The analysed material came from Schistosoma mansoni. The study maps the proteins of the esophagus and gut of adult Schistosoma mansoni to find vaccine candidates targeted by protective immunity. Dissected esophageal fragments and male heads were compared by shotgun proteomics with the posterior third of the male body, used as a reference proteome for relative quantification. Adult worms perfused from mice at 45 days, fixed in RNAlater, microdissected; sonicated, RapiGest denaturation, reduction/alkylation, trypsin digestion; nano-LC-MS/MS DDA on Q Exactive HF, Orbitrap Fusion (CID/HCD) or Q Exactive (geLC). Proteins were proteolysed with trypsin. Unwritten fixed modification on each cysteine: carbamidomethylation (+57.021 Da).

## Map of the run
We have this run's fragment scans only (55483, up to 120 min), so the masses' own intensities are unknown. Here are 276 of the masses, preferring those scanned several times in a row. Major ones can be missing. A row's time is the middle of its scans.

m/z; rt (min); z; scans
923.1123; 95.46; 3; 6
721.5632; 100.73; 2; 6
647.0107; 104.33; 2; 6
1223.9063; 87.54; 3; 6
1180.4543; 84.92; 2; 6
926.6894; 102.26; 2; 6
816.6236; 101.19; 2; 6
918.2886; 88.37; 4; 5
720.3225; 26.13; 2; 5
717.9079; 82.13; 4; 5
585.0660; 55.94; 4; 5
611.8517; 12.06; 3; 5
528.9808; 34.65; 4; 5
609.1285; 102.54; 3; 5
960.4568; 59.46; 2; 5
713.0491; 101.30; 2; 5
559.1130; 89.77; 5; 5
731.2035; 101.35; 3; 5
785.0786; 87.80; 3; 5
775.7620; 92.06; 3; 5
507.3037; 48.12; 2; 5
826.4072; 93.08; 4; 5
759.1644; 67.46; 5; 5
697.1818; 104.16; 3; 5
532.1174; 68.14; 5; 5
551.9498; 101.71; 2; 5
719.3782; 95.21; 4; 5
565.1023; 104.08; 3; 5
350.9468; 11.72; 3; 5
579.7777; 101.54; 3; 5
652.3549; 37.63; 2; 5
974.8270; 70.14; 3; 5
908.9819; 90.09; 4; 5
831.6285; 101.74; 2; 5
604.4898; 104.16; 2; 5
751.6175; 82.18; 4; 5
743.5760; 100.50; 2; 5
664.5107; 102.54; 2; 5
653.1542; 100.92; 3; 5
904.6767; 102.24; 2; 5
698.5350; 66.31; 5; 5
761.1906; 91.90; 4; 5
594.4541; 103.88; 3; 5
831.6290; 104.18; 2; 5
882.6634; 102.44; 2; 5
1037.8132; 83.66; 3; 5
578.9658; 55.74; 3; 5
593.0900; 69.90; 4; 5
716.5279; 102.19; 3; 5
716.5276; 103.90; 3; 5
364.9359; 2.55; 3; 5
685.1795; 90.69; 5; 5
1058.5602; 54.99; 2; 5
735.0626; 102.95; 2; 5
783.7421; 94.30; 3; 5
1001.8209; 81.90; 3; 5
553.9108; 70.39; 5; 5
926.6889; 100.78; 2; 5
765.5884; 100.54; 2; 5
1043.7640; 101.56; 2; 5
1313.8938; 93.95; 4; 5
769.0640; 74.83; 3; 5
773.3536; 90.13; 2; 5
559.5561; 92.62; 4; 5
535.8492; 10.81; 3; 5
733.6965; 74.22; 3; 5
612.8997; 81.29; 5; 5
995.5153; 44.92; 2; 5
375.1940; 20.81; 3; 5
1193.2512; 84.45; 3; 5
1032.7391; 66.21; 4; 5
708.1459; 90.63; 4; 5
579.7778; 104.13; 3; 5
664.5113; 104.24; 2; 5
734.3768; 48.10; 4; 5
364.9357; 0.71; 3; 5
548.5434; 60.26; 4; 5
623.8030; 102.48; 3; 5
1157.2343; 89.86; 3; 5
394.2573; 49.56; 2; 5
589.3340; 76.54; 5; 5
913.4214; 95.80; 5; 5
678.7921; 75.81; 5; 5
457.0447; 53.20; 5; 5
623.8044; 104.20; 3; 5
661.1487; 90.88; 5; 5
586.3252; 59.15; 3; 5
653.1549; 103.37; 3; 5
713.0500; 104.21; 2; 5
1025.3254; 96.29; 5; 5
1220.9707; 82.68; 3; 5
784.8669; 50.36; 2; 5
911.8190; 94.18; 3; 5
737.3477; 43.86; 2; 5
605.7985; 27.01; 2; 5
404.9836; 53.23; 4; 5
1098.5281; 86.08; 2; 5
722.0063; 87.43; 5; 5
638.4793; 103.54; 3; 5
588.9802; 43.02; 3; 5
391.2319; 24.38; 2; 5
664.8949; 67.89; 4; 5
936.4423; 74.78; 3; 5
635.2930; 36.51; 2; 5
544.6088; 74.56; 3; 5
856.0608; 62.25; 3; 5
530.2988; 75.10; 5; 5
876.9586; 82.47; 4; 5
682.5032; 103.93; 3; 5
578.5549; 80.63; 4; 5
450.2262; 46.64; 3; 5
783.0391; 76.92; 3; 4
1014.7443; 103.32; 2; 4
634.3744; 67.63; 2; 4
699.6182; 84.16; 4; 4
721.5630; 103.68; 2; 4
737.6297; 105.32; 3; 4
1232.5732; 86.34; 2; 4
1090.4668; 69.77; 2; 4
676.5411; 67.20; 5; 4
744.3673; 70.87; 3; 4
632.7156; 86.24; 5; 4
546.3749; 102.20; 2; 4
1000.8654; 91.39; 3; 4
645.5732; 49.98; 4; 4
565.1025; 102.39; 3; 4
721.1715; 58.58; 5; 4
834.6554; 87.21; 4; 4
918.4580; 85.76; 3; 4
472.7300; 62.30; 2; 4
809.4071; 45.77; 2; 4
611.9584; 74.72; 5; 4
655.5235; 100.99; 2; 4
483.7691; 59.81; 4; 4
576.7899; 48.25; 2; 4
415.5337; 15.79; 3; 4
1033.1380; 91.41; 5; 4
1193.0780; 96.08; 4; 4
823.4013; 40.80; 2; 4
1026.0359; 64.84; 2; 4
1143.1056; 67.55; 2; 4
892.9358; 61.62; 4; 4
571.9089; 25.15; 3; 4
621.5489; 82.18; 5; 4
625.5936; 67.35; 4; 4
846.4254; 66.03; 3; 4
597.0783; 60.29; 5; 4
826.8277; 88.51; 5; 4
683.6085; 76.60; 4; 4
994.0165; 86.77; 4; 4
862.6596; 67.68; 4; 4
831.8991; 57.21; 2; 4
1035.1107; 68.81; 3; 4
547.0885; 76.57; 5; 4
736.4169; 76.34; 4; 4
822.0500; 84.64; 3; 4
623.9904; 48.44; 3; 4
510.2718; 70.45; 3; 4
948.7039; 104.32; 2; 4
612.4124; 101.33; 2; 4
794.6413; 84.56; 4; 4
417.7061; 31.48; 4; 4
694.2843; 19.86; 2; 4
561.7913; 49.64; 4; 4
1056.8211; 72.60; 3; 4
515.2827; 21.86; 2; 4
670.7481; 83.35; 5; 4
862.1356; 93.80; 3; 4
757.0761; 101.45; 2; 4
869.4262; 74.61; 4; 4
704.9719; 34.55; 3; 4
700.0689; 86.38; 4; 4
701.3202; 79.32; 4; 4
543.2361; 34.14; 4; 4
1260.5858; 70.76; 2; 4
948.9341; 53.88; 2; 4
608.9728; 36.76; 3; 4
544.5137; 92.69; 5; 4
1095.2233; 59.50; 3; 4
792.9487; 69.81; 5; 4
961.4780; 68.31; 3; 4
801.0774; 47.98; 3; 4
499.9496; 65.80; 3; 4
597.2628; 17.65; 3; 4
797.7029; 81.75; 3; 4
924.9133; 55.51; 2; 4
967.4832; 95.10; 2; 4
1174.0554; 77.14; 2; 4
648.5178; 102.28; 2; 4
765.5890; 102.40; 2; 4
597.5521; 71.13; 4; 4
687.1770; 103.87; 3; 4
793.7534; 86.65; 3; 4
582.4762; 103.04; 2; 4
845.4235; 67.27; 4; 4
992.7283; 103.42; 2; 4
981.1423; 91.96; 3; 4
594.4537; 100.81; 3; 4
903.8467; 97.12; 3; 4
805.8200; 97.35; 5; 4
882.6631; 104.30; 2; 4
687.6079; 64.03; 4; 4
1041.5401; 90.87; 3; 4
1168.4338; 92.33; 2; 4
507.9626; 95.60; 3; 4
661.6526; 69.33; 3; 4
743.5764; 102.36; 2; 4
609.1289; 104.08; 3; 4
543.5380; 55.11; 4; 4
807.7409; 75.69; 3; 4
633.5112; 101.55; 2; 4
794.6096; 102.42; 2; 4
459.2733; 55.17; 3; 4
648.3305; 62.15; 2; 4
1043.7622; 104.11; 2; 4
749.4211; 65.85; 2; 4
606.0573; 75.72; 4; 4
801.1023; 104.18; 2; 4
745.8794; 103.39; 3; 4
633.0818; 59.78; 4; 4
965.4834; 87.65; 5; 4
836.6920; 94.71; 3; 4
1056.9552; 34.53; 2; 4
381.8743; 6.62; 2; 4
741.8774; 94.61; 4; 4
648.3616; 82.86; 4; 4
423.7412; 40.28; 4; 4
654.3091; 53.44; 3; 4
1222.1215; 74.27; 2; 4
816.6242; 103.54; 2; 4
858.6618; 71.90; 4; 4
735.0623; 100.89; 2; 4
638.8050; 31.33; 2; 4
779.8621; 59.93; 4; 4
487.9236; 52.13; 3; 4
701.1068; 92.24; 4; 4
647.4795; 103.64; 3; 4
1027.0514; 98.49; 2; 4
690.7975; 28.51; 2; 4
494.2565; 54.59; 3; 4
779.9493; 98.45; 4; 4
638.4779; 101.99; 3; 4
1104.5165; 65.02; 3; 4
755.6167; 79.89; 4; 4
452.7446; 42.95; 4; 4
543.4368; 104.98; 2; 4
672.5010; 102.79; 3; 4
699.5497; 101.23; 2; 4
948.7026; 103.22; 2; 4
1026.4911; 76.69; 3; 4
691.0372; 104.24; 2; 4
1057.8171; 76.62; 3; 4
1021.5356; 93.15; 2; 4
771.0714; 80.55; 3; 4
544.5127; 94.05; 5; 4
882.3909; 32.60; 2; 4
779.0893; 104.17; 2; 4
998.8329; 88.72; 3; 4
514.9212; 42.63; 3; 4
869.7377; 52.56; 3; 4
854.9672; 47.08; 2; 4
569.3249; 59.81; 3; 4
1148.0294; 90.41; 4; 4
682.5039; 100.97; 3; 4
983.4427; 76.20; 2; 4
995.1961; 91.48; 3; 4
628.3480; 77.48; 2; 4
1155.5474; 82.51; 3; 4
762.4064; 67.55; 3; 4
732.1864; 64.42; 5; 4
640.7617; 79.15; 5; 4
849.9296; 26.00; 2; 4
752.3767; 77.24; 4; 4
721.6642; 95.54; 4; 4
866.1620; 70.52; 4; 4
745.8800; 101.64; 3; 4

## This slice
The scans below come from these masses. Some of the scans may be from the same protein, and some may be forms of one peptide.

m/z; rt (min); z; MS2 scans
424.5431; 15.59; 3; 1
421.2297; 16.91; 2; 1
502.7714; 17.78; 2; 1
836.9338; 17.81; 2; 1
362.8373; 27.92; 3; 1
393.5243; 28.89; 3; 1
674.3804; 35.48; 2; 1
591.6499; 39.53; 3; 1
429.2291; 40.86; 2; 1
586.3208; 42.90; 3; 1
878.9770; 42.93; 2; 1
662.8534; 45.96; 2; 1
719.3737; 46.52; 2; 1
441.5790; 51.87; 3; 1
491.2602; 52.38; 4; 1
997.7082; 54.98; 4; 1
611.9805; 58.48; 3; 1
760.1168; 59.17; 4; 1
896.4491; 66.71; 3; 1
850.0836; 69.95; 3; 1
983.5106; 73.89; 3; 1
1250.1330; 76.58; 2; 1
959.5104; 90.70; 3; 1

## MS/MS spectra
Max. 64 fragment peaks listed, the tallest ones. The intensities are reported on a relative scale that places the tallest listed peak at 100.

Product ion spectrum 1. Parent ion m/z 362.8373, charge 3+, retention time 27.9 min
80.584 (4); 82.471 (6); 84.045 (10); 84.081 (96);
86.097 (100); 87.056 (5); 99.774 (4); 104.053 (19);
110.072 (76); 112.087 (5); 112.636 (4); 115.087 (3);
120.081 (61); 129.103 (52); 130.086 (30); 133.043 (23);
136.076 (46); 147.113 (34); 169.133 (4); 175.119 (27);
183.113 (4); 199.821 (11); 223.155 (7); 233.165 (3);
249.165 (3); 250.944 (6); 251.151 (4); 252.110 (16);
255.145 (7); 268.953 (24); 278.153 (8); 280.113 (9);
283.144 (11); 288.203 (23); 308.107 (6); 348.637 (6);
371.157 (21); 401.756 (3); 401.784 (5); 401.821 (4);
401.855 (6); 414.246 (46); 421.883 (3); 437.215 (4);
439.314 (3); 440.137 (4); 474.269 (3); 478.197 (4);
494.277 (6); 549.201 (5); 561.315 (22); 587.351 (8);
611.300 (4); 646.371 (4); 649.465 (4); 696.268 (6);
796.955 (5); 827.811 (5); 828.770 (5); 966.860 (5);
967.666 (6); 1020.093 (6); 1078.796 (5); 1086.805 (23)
Peak labels:
ion	m/z
y1	147.113
y2	278.153
b2	252.110
b4	549.201
b5	696.268
b5²⁺	348.637
y1-H2O	129.103
y1-NH3	130.086
b3-H2O	371.157
imm(K-NH3)	84.081
imm(L/I)	86.097
imm(N)	87.056
imm(M)	104.053
imm(H)	110.072
imm(F)	120.081
imm(C(cam))	133.043
Possible identities: {"HNHCFLMK": 0.99}
Source protein: Large ribosomal subunit protein eL28 (G4VSC8)

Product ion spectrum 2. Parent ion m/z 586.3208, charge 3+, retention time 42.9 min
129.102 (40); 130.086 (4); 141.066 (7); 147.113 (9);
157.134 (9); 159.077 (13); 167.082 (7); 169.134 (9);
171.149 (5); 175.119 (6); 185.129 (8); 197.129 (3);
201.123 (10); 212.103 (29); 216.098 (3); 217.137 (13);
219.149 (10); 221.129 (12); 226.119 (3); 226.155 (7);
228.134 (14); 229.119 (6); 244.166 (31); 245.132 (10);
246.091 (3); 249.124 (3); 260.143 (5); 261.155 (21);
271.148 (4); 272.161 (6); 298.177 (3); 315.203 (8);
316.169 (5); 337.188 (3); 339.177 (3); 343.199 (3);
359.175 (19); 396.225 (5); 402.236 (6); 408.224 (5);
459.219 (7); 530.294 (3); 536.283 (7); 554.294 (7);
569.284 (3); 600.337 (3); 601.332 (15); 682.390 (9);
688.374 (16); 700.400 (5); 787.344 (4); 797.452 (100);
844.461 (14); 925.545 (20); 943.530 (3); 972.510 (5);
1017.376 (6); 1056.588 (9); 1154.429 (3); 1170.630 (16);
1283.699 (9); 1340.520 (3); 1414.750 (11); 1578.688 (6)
Peak labels:
ion	m/z
y1	147.113
y2	244.166
y3	315.203
y4	402.236
y5	530.294
y6	601.332
y7	700.400
y8	797.452
y9	925.545
y10	1056.588
y11	1170.630
y13	1414.750
b2	159.077
b4	343.199
y1-H2O	129.102
y1-NH3	130.086
y2-H2O	226.155
y3-NH3	298.177
y7-H2O	682.390
b2-H2O	141.066
b3-H2O	212.103
AL-CO internal	157.134
PV-CO internal	169.134
AL internal	185.129
PV internal	197.129
QS internal	216.098
LM-CO internal	217.137
LN internal	228.134
LM internal	245.132
NM internal	246.091
MK internal	260.143
SAL internal	272.161
ALM internal	316.169
MLN internal	359.175
PVAQ internal	396.225
PVAQSA internal	554.294
Possible identities: {"ASALMLNMKPVAQSAPK": 0.99}
Source protein: Large ribosomal subunit protein eL28 (G4VSC8)

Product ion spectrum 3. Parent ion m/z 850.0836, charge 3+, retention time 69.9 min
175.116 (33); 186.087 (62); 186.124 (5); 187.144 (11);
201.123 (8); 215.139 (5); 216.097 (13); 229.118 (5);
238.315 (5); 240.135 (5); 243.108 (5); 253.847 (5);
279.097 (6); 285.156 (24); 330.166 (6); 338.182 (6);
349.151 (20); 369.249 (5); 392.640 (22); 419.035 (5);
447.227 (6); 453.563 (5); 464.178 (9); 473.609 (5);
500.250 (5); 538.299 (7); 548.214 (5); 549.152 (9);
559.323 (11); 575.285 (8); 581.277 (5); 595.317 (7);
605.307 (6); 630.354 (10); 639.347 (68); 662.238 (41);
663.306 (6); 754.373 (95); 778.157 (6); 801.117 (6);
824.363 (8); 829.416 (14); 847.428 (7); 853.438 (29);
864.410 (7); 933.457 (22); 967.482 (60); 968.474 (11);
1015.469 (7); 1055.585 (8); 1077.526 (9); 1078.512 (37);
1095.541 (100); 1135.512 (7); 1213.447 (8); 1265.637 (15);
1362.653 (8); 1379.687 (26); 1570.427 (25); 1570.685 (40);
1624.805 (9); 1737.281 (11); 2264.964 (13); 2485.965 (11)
Peak labels:
ion	m/z
y1	175.116
y2	338.182
y4	538.299
y5	639.347
y6	754.373
y7	853.438
y8	967.482
y9	1095.541
y11	1265.637
y12	1379.687
b2	186.087
b3	349.151
b4	464.178
y9-H2O	1077.526
y9-NH3	1078.512
y12-NH3	1362.653
LT-CO internal	187.144
SL internal	201.123
LT internal	215.139
NT internal	216.097
DL internal	229.118
QN internal	243.108
YD internal	279.097
LNG internal	285.156
DLT internal	330.166
Possible identities: {"NAYDLTYNTLNGIQNVDTSLYR": 0.99}
Source protein: Putative p53 regulated pa26 nuclear protein sestrin (A0A3Q0KPB5)

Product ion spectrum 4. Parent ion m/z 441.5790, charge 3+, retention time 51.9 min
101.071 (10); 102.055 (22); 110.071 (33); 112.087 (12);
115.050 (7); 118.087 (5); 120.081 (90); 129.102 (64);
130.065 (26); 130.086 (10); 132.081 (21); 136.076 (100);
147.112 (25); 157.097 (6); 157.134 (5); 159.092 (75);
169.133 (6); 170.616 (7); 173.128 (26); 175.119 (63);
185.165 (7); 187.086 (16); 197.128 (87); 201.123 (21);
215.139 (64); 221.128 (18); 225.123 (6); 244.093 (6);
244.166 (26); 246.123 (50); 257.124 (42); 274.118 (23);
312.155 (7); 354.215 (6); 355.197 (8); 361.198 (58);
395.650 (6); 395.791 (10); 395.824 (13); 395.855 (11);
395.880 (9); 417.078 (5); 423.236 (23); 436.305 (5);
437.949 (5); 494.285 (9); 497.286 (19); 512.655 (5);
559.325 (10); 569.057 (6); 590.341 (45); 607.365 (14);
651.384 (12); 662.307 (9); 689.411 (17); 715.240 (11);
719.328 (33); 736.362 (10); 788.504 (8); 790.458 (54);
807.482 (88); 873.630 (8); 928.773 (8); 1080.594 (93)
Peak labels:
ion	m/z
y1	175.119
y3	494.285
y4	607.365
y6	807.482
y7²⁺	497.286
y8	1080.594
y4-NH3	590.341
y5-NH3	689.411
y6-NH3	790.458
b2-H2O	225.123
b3-H2O	312.155
a1	102.055
a2	215.139
IS-CO internal	173.128
IS internal	201.123
SW-CO internal	246.123
SW internal	274.118
imm(R-NH3)	112.087
imm(Y)	136.076
imm(W)	159.092
Possible identities: {"EISWTVLYRR": 0.99}
Source protein: Large ribosomal subunit protein eL24 (G4VLF7)

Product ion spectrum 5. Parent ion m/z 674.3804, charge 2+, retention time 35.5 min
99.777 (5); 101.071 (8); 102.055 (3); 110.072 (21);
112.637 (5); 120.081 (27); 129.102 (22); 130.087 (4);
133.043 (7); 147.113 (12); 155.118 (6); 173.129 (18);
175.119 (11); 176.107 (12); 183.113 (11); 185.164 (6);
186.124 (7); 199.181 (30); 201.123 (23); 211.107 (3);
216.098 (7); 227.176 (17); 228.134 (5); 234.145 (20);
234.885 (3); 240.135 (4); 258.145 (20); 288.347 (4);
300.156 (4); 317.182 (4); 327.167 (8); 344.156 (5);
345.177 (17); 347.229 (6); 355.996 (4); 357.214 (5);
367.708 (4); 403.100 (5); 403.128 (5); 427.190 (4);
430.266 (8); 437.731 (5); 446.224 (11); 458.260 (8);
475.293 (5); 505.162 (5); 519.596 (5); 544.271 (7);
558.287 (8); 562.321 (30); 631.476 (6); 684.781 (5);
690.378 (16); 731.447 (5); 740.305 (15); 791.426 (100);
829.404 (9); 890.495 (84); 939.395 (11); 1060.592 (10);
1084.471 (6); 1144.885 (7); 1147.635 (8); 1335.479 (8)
Peak labels:
ion	m/z
y1	147.113
y2	234.145
y3	347.229
y4	475.293
y5	562.321
y6	690.378
y7	791.426
y8	890.495
y10	1060.592
y11	1147.635
b2	201.123
b4	345.177
b5	458.260
y1-H2O	129.102
y1-NH3	130.087
b2-H2O	183.113
b4-H2O	327.167
a2	173.129
a4	317.182
a5	430.266
QS internal	216.098
SGL-H2O internal	240.135
SGL internal	258.145
QSQ internal	344.156
SGLV internal	357.214
imm(Q)	101.071
Possible identities: {"LSSGLVTQSQISK": 0.99}
Source protein: Putative tbc1 domain family member (A0A3Q0KVE0)

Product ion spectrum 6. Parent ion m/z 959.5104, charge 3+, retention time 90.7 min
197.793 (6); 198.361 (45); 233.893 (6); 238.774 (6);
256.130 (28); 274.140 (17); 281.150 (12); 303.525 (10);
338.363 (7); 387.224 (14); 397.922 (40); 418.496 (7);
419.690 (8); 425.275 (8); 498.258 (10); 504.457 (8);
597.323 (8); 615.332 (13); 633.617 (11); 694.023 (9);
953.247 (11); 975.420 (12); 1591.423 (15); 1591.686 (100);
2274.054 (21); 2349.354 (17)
Peak labels:
ion	m/z
y2	281.150
b3	274.140
b4	387.224
b6	615.332
b3-H2O	256.130
b6-H2O	597.323
LPTI internal	425.275
Possible identities: {"SSVIVELPTIINPSSIDTLNTINSSYV": 0.60, "other": 0.40}
Source protein: Protein YOP1 (A0A5K4FCL4), if the peptide is right

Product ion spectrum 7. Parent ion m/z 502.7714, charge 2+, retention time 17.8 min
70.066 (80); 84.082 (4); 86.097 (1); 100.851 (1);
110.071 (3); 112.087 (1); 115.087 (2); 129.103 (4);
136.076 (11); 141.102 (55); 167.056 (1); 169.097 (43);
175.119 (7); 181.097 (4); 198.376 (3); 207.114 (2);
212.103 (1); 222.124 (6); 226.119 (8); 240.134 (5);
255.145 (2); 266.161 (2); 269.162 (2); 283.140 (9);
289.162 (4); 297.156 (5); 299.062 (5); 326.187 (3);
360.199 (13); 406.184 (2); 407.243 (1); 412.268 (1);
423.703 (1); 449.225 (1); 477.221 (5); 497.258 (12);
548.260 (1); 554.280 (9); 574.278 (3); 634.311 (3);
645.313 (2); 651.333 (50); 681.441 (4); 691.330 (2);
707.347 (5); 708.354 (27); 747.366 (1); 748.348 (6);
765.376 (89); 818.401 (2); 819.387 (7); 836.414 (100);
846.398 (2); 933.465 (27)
Peak labels:
ion	m/z
y3	412.268
y6	681.441
y1-H2O	129.103
imm(K-NH3)	84.082
imm(L/I)	86.097
imm(H)	110.071
imm(Y)	136.076
Possible identities: {"YCGLVHKK": 0.55, "other": 0.45}
Source protein: Large ribosomal subunit protein eL28 (G4VSC8), if the peptide is right

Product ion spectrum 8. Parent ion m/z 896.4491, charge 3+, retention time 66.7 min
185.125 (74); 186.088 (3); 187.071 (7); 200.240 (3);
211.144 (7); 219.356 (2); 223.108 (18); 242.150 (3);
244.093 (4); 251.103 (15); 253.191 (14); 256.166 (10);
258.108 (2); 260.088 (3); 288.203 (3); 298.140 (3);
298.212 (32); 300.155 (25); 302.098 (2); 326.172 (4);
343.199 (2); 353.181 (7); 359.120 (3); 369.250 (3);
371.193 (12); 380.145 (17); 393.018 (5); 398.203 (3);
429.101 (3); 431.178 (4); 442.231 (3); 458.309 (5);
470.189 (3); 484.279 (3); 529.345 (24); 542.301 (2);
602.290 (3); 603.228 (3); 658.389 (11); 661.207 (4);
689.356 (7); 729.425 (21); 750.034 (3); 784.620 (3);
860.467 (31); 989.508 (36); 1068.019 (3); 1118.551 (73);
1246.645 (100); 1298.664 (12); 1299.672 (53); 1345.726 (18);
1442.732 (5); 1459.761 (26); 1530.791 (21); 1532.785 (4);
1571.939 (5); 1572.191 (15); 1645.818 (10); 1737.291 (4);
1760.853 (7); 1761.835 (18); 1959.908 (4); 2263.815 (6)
Peak labels:
ion	m/z
y2	288.203
y4	458.309
y5	529.345
y6	658.389
y7	729.425
y8	860.467
y9	989.508
y10	1118.551
y11	1246.645
y12	1345.726
y13	1459.761
y14	1530.791
y15	1645.818
y16	1760.853
b3	298.212
b4	369.250
b5	484.279
y13-NH3	1442.732
AN internal	186.088
AD internal	187.071
AGL internal	242.150
DAG internal	244.093
ALA internal	256.166
ADA internal	258.108
GDS internal	260.088
LAD internal	300.155
DDA internal	302.098
DAGD internal	359.120
ALAD internal	371.193
DSLD internal	431.178
Possible identities: {"LALADAGDSLDDANVKEEMAEAGLLR": 0.99}
Source protein: leucine--tRNA ligase (A0A3Q0KU92)

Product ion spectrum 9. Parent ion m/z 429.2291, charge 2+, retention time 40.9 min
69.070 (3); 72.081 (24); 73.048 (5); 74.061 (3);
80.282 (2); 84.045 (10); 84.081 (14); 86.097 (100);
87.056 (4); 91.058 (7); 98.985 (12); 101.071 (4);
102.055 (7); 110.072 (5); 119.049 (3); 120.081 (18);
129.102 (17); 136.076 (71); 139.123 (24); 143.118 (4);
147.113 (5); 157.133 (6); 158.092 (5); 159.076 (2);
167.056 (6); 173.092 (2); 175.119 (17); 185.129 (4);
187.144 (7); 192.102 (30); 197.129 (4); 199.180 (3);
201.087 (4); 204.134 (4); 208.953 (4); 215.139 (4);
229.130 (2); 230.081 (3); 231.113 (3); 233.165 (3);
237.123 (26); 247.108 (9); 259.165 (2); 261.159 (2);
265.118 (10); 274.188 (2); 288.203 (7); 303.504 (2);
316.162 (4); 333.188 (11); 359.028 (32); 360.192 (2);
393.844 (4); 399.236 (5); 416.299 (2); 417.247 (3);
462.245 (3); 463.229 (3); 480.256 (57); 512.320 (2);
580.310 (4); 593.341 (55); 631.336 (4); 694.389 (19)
Peak labels:
ion	m/z
y1	175.119
y3	333.188
y4	480.256
y5	593.341
y6	694.389
b2	265.118
y1-NH3	158.092
y2-NH3	229.130
y3-NH3	316.162
y4-H2O	462.245
y4-NH3	463.229
b2-H2O	247.108
b3-H2O	360.192
a2	237.123
SA internal	159.076
TI-CO internal	187.144
TI-H2O internal	197.129
TI internal	215.139
IF-CO internal	233.165
IF internal	261.159
imm(T)	74.061
imm(L/I)	86.097
imm(F)	120.081
imm(Y)	136.076
Possible identities: {"YTIFSAR": 0.99}
Source protein: leucine--tRNA ligase (A0A3Q0KU92)

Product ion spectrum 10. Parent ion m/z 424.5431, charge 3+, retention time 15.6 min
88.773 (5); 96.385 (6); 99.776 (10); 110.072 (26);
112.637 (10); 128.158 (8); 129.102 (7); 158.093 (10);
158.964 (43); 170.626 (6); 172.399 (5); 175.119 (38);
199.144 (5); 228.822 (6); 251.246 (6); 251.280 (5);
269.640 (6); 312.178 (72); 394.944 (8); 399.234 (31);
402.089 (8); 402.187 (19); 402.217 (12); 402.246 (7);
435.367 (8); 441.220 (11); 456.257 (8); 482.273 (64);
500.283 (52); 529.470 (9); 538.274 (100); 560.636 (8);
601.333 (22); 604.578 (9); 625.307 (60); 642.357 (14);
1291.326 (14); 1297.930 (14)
Peak labels:
ion	m/z
y1	175.119
y2	312.178
y3	441.220
y4	538.274
y4²⁺	269.640
y5	625.307
b3	399.234
b4	500.283
y1-NH3	158.093
b4-H2O	482.273
imm(H)	110.072
Possible identities: {"RIETM[Oxidation]SPEHR": 0.99}
Source protein: Transmembrane ascorbate-dependent reductase CYB561 (G4VEX7)

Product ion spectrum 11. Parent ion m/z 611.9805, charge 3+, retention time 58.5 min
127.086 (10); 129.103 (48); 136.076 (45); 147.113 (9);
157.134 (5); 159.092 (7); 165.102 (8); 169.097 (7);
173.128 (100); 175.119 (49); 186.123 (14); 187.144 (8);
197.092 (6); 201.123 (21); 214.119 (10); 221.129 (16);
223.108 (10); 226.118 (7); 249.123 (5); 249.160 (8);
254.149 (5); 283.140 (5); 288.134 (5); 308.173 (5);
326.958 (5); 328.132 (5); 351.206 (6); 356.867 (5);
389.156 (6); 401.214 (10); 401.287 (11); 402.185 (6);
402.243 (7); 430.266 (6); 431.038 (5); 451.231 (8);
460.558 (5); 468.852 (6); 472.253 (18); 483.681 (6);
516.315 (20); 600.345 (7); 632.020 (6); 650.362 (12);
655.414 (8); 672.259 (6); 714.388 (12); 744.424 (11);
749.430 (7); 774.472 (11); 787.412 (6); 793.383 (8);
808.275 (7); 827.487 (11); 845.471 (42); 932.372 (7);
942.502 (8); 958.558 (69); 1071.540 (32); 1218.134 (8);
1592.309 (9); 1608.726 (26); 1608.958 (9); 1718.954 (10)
Peak labels:
ion	m/z
y1	175.119
y3	401.214
y4	472.253
y5	600.345
y6	714.388
y8	942.502
y9	1071.540
b2	214.119
b2-NH3	197.092
a2	186.123
Possible identities: {"VNFTGMLEDLNKAPER": 0.90}
Source protein: Aspartate aminotransferase (G4VC15)

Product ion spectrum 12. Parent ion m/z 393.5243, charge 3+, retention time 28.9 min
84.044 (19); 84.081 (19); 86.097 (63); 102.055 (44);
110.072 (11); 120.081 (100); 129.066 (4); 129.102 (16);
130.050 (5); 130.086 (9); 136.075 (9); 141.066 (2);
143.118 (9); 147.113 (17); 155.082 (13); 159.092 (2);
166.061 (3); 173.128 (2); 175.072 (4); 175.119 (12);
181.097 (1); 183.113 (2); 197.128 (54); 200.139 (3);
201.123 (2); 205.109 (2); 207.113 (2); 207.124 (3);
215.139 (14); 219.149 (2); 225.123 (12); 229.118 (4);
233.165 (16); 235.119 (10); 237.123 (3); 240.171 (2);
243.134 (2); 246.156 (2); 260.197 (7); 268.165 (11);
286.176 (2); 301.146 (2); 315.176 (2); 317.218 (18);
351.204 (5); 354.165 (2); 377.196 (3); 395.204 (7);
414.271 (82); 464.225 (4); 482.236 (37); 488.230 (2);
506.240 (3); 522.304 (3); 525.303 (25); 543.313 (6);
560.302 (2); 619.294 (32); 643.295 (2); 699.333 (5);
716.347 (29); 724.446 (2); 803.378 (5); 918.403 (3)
Peak labels:
ion	m/z
y1	175.119
y3	395.204
y4	482.236
y5	619.294
y6	716.347
y7	803.378
y8	918.403
y4-H2O	464.225
y5-H2O²⁺	301.146
a2	233.165
LD-CO internal	201.123
PH-CO internal	207.124
LD internal	229.118
PH internal	235.119
imm(L/I)	86.097
imm(H)	110.072
imm(F)	120.081
imm(Y)	136.075
Possible identities: {"FLDSPHSGYR": 0.99}
Source protein: Putative p53 regulated pa26 nuclear protein sestrin (A0A3Q0KPB5)

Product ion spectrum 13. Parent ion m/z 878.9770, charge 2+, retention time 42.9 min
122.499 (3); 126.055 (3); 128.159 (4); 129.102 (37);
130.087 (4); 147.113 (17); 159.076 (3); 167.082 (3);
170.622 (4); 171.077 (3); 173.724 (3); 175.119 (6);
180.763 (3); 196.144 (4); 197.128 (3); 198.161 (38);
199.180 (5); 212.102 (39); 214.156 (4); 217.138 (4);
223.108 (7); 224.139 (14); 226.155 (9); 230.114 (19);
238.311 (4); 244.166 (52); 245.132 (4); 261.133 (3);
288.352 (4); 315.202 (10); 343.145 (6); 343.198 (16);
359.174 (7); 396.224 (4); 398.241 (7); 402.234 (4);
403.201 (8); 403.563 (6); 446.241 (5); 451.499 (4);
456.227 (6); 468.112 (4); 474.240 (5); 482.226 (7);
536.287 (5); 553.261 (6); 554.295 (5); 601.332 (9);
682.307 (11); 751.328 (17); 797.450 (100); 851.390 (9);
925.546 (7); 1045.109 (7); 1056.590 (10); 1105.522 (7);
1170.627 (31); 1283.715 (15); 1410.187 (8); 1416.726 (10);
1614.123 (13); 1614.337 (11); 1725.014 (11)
Same neutral mass as scan 2, at another charge and at about the same time. Shared peaks include that scan's y2, y3, y4, y6, y8, y9, y10 and y11.
Peak labels:
ion	m/z
y1	147.113
y2	244.166
y3	315.202
y4	402.234
y6	601.332
y8	797.450
y9	925.546
y10	1056.590
y11	1170.627
y12	1283.715
b2	159.076
b3	230.114
b4	343.198
b5	474.240
y1-H2O	129.102
y1-NH3	130.087
y2-H2O	226.155
b3-H2O	212.102
b5-H2O	456.227
a5	446.241
PV internal	197.128
LM-CO internal	217.138
LM internal	245.132
MLN internal	359.174
PVAQ internal	396.224
SALM internal	403.201
PVAQSA internal	554.295
Possible identities: {"ASALMLNMKPVAQSAPK": 0.99}
Source protein: Large ribosomal subunit protein eL28 (G4VSC8)

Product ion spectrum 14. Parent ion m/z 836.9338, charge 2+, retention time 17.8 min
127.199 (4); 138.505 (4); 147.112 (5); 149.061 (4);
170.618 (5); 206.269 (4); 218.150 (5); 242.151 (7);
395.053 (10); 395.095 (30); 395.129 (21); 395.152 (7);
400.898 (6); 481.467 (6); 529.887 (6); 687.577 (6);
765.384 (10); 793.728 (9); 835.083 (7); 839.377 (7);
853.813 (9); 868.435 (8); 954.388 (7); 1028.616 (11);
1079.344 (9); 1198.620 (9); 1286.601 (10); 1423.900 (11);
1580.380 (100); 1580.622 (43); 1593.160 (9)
Peak labels:
ion	m/z
y1	147.112
y2	218.150
b2	242.151
b10	1198.620
Possible identities: {"IQSQNDRDKLQEAK": 0.85, "other": 0.15}
Source protein: leucine--tRNA ligase (A0A3Q0KU92)

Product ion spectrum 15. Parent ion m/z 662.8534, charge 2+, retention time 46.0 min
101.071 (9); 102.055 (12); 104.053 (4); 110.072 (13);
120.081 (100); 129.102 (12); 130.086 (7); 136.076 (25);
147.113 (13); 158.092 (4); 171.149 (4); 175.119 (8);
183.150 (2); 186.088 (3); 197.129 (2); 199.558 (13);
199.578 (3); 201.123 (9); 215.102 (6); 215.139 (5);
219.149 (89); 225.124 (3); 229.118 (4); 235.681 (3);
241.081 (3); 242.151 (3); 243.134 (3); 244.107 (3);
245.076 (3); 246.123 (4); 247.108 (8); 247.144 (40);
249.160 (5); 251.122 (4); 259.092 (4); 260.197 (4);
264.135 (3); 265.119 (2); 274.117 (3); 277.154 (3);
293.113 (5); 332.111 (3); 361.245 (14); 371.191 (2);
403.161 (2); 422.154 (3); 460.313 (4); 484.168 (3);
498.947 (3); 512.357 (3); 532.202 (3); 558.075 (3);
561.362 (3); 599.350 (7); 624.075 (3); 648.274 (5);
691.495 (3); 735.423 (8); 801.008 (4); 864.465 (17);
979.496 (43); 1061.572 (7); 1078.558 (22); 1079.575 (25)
Peak labels:
ion	m/z
y1	147.113
y2	260.197
y3	361.245
y4	460.313
y5	561.362
y7	735.423
y8	864.465
y9	979.496
y10	1078.558
b2	247.144
y1-H2O	129.102
y1-NH3	130.086
a2	219.149
TL-H2O internal	197.129
TV internal	201.123
VD internal	215.102
TL internal	215.139
DE internal	245.076
DES internal	332.111
imm(E)	102.055
imm(F)	120.081
Possible identities: {"FVVDESSTVTLK": 0.99}
Source protein: leucine--tRNA ligase (A0A3Q0KU92)

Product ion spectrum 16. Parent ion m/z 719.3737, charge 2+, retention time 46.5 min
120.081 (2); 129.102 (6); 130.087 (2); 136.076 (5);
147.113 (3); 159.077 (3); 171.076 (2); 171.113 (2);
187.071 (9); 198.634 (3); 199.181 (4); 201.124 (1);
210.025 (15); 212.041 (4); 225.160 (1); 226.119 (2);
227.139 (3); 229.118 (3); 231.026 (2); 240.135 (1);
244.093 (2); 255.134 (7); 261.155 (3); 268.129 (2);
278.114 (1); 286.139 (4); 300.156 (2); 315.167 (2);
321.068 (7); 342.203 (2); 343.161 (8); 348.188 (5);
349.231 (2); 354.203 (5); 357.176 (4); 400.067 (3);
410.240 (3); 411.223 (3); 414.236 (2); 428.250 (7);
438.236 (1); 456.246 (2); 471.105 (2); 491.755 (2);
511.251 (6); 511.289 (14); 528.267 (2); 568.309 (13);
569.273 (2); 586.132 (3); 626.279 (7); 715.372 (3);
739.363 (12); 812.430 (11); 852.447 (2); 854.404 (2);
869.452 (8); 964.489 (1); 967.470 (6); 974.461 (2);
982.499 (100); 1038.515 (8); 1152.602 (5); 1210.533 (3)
Peak labels:
ion	m/z
y1	147.113
y10	1152.602
b2	187.071
b3	286.139
y1-H2O	129.102
y1-NH3	130.087
y9-H2O²⁺	511.251
b3-H2O	268.129
a2	159.077
Possible identities: {"GEVIHEGMIPIDK": 0.45, "other": 0.55}
Source protein: GATA zinc finger domain-containing protein 14-like (A0A3Q0KU15), if the peptide is right

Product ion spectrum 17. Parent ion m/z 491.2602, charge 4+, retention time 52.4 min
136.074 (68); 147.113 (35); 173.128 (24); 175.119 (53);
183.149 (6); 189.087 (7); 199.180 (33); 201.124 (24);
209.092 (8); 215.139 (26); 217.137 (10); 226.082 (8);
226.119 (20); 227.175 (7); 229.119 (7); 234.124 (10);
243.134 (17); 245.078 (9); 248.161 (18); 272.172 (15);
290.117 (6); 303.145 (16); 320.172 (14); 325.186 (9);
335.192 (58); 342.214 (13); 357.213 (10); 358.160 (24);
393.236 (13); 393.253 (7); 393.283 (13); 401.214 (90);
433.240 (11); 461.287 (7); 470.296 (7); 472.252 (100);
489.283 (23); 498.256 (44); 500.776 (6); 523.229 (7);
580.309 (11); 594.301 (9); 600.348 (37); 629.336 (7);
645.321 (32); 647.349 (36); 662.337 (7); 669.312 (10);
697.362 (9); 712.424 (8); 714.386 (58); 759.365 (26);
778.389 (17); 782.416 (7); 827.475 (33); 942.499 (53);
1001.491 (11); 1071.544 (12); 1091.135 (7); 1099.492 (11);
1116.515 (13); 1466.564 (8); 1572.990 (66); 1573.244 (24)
Compared with scan 11, the neutral mass is about 128.09 Da heavier. Recurring here: that scan's y1, y3, y4, y5, y6, y8 and y9. Moved by the same mass: that scan's b2 to 342.214 (b3 here).
Peak labels:
ion	m/z
y1	175.119
y3	401.214
y4	472.252
y5	600.348
y6	714.386
y7	827.475
y8	942.499
y9	1071.544
b3	342.214
b4	489.283
b6	647.349
b7	778.389
y6-NH3	697.362
b3-NH3	325.186
b6-H2O	629.336
a4	461.287
TGM internal	290.117
LED internal	358.160
Possible identities: {"KVNFTGMLEDLNKAPER": 0.99}
Source protein: Aspartate aminotransferase (G4VC15)

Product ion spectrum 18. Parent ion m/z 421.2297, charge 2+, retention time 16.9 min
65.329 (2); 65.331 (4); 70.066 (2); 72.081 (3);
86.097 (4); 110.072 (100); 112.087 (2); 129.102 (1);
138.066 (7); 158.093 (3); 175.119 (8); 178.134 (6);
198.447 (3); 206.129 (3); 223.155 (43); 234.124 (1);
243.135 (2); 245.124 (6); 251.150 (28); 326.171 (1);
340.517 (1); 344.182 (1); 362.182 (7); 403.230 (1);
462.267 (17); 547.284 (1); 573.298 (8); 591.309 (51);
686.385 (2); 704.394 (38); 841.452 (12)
Peak labels:
ion	m/z
y1	175.119
y5	591.309
y6	704.394
b2	251.150
y1-NH3	158.093
y5-H2O	573.298
y6-H2O	686.385
y6-NH3²⁺	344.182
a2	223.155
p	841.452
imm(L/I)	86.097
imm(H)	110.072
imm(R-NH3)	112.087
Possible identities: {"HLSDTLR": 0.95}
Source protein: Biorientation of chromosomes in cell division protein 1 (A0A3Q0KLF6)

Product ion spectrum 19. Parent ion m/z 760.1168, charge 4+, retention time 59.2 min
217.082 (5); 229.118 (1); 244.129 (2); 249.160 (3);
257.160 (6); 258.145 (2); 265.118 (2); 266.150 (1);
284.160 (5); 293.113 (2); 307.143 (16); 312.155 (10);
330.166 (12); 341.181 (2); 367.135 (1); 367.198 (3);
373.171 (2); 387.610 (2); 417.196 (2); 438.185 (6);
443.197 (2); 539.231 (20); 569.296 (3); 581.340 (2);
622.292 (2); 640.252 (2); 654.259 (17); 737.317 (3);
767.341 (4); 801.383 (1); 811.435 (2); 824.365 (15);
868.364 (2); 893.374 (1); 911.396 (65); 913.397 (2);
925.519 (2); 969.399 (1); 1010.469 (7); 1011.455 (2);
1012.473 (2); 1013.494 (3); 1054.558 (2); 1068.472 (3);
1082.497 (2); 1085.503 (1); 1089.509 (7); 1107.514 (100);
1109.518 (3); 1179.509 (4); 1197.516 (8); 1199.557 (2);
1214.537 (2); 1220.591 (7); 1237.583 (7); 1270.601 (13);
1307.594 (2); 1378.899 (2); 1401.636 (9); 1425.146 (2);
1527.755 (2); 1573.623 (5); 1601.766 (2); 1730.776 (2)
Peak labels:
ion	m/z
y2	307.143
y3	438.185
y4	539.231
y5	654.259
y6	767.341
y7	824.365
y8	911.396
y9	1010.469
y10	1107.514
y11	1220.591
b3	330.166
b4	417.196
y10-H2O	1089.509
y19-NH3²⁺	1109.518
b3-H2O	312.155
ES internal	217.082
VE internal	229.118
DK internal	244.129
KE internal	258.145
EY-CO internal	265.118
PVS-H2O internal	266.150
PVS internal	284.160
EY internal	293.113
PVSG internal	341.181
DHN internal	367.135
DKE internal	373.171
PVSGID internal	569.296
Possible identities: {"TVESLMAADHNLDKEYLPVSGIDTMCK": 0.90}
Source protein: Aspartate aminotransferase (G4VC15)

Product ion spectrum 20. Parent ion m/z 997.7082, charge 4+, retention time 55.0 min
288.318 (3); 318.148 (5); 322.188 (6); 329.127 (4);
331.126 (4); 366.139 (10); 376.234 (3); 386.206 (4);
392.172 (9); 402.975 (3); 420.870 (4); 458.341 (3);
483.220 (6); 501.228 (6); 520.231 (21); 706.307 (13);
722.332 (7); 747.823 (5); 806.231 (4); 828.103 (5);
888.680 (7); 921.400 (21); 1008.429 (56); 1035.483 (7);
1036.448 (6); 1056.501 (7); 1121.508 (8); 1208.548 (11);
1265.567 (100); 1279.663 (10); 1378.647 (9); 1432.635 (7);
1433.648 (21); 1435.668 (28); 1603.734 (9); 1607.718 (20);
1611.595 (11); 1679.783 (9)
Peak labels: nothing assigned
Possible identities: no peptide assigned

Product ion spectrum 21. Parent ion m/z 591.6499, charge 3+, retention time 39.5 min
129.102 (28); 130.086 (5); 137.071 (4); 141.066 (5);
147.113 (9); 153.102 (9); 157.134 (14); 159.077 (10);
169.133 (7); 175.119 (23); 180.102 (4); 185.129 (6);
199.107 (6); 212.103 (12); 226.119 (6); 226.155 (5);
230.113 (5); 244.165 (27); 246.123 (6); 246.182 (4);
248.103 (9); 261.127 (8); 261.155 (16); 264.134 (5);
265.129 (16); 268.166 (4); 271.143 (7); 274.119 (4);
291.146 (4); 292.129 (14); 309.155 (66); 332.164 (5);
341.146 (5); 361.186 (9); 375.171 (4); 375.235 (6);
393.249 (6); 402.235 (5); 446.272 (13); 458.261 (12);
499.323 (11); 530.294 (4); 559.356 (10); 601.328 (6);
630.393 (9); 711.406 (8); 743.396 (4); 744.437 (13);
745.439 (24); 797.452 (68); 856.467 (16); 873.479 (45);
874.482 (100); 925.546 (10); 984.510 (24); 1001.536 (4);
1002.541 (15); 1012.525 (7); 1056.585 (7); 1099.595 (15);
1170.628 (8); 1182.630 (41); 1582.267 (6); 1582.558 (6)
Against scan 2, the neutral mass is about 15.99 Da heavier. Shared peaks include that scan's y2, y4, y5, y6, y8, y9, y10 and y11.
Peak labels:
ion	m/z
y1	147.113
y2	244.165
y4	402.235
y5	530.294
y6	601.328
y8	797.452
y9	925.546
y10	1056.585
y11	1170.628
b2	159.077
b3	230.113
y1-H2O	129.102
y1-NH3	130.086
y2-H2O	226.155
b2-H2O	141.066
b3-H2O	212.103
PVA internal	268.166
ALM[Oxidation] internal	332.164
M[Oxidation]LN internal	375.171
Possible identities: {"ASALM[Oxidation]LNMKPVAQSAPK": 0.99}
Source protein: Large ribosomal subunit protein eL28 (G4VSC8)

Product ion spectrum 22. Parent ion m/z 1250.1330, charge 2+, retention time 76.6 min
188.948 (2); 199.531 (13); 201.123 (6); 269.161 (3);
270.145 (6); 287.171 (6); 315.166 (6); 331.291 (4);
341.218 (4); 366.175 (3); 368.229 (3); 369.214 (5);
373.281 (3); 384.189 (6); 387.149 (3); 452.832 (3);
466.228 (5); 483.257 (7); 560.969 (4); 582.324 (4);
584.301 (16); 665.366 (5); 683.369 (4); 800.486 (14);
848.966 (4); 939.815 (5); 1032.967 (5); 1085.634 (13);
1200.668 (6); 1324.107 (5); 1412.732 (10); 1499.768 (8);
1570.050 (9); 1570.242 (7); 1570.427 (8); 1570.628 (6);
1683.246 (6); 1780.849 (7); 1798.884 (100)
Peak labels:
ion	m/z
y3	373.281
y7	800.486
y9	1085.634
y10	1200.668
y12	1412.732
y13	1499.768
y16	1798.884
b4	315.166
b7-H2O	584.301
b8-H2O	683.369
a4	287.171
VT internal	201.123
PSDS internal	387.149
Possible identities: {"GTGVVTSVPSDSPDDWVALQDLIK": 0.90}
Source protein: leucine--tRNA ligase (A0A3Q0KU92)

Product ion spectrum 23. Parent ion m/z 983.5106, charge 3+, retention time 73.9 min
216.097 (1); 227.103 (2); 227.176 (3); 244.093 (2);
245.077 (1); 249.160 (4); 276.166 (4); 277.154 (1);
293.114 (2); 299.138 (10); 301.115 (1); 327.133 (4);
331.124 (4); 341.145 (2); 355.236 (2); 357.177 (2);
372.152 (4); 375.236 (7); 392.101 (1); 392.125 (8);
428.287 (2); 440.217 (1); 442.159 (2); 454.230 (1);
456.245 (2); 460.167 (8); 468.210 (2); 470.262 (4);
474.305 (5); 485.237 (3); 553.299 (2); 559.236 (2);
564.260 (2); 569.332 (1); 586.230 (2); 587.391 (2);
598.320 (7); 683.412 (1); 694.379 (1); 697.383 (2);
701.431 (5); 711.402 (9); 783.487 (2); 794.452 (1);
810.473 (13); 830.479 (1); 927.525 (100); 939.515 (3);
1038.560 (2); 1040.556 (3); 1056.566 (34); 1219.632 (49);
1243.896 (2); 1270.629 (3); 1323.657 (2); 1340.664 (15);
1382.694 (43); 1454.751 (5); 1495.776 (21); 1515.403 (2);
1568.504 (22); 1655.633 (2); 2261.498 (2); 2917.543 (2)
Peak labels:
ion	m/z
y2	276.166
y3	375.236
y4	474.305
y5	587.391
y6	701.431
y7	830.479
y8	927.525
y9	1056.566
y10	1219.632
y11	1382.694
y12	1495.776
b2	227.176
b3	355.236
b4	470.262
b5	598.320
b6	711.402
b7	810.473
b8	939.515
b9	1040.556
b12	1340.664
y6-H2O	683.412
y9-H2O	1038.560
b6-NH3	694.379
b12-NH3	1323.657
TN internal	216.097
EP internal	227.103
QD internal	244.093
IY-CO internal	249.160
IY internal	277.154
YE internal	293.114
YY-CO internal	299.138
NDA internal	301.115
YY internal	327.133
TND internal	331.124
PEN internal	341.145
IQD internal	357.177
QDQ internal	372.152
IYY internal	440.217
PENL internal	454.230
DQLV internal	456.245
ETND internal	460.167
IQDQ internal	485.237
IIYY internal	553.299
Possible identities: {"LIQDQLVETNDAIIYYEPENLVVTR": 0.99}
Source protein: leucine--tRNA ligase (A0A3Q0KU92)

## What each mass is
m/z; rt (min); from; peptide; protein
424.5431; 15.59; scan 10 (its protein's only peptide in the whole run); RIETM[Oxidation]SPEHR; Transmembrane ascorbate-dependent reductase CYB561 (G4VEX7) (rests on one peptide)
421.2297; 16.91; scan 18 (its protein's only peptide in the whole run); HLSDTLR; Biorientation of chromosomes in cell division protein 1 (A0A3Q0KLF6) (rests on one peptide)
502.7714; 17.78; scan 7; YCGLVHKK (uncertain); Large ribosomal subunit protein eL28 (G4VSC8), if the peptide is right
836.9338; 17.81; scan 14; IQSQNDRDKLQEAK; leucine--tRNA ligase (A0A3Q0KU92)
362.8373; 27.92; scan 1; HNHCFLMK; Large ribosomal subunit protein eL28 (G4VSC8)
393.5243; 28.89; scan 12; FLDSPHSGYR; Putative p53 regulated pa26 nuclear protein sestrin (A0A3Q0KPB5)
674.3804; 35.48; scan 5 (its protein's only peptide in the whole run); LSSGLVTQSQISK; Putative tbc1 domain family member (A0A3Q0KVE0) (rests on one peptide)
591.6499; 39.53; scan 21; ASALM[Oxidation]LNMKPVAQSAPK; Large ribosomal subunit protein eL28 (G4VSC8)
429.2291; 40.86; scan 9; YTIFSAR; leucine--tRNA ligase (A0A3Q0KU92)
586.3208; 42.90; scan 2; ASALMLNMKPVAQSAPK; Large ribosomal subunit protein eL28 (G4VSC8)
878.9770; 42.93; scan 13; ASALMLNMKPVAQSAPK; Large ribosomal subunit protein eL28 (G4VSC8)
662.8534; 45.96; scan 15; FVVDESSTVTLK; leucine--tRNA ligase (A0A3Q0KU92)
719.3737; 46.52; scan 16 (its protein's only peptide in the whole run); GEVIHEGMIPIDK (only a guess); GATA zinc finger domain-containing protein 14-like (A0A3Q0KU15), if the peptide is right (rests on one peptide)
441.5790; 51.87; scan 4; EISWTVLYRR; Large ribosomal subunit protein eL24 (G4VLF7)
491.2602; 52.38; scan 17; KVNFTGMLEDLNKAPER; Aspartate aminotransferase (G4VC15)
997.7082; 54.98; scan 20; unassigned; -
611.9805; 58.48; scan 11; VNFTGMLEDLNKAPER; Aspartate aminotransferase (G4VC15)
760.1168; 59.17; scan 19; TVESLMAADHNLDKEYLPVSGIDTMCK; Aspartate aminotransferase (G4VC15)
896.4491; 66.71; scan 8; LALADAGDSLDDANVKEEMAEAGLLR; leucine--tRNA ligase (A0A3Q0KU92)
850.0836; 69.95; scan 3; NAYDLTYNTLNGIQNVDTSLYR; Putative p53 regulated pa26 nuclear protein sestrin (A0A3Q0KPB5)
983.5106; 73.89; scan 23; LIQDQLVETNDAIIYYEPENLVVTR; leucine--tRNA ligase (A0A3Q0KU92)
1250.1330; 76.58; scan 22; GTGVVTSVPSDSPDDWVALQDLIK; leucine--tRNA ligase (A0A3Q0KU92)
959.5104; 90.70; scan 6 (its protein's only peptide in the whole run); SSVIVELPTIINPSSIDTLNTINSSYV (uncertain); Protein YOP1 (A0A5K4FCL4), if the peptide is right (rests on one peptide)

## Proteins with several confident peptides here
- Scans 1, 2, 13 and 21: 2 peptides of Large ribosomal subunit protein eL28 (G4VSC8). These scans cover residues 12-19 and 114-130 of its 134 residues. Scan 7 may belong here too.
- Scans 3 and 12: 2 peptides of Putative p53 regulated pa26 nuclear protein sestrin (A0A3Q0KPB5). These scans cover residues 458-467 and 506-527 of its 623 residues.
- Scans 8, 9, 14, 15, 22 and 23: 6 peptides of leucine--tRNA ligase (A0A3Q0KU92). These scans cover residues 231-237, 385-408, 451-464, 493-517, 747-772 and 1176-1187 of its 1207 residues.
- Scans 11, 17 and 19: 3 peptides of Aspartate aminotransferase (G4VC15). These scans cover residues 53-79 and 159-175 of its 405 residues.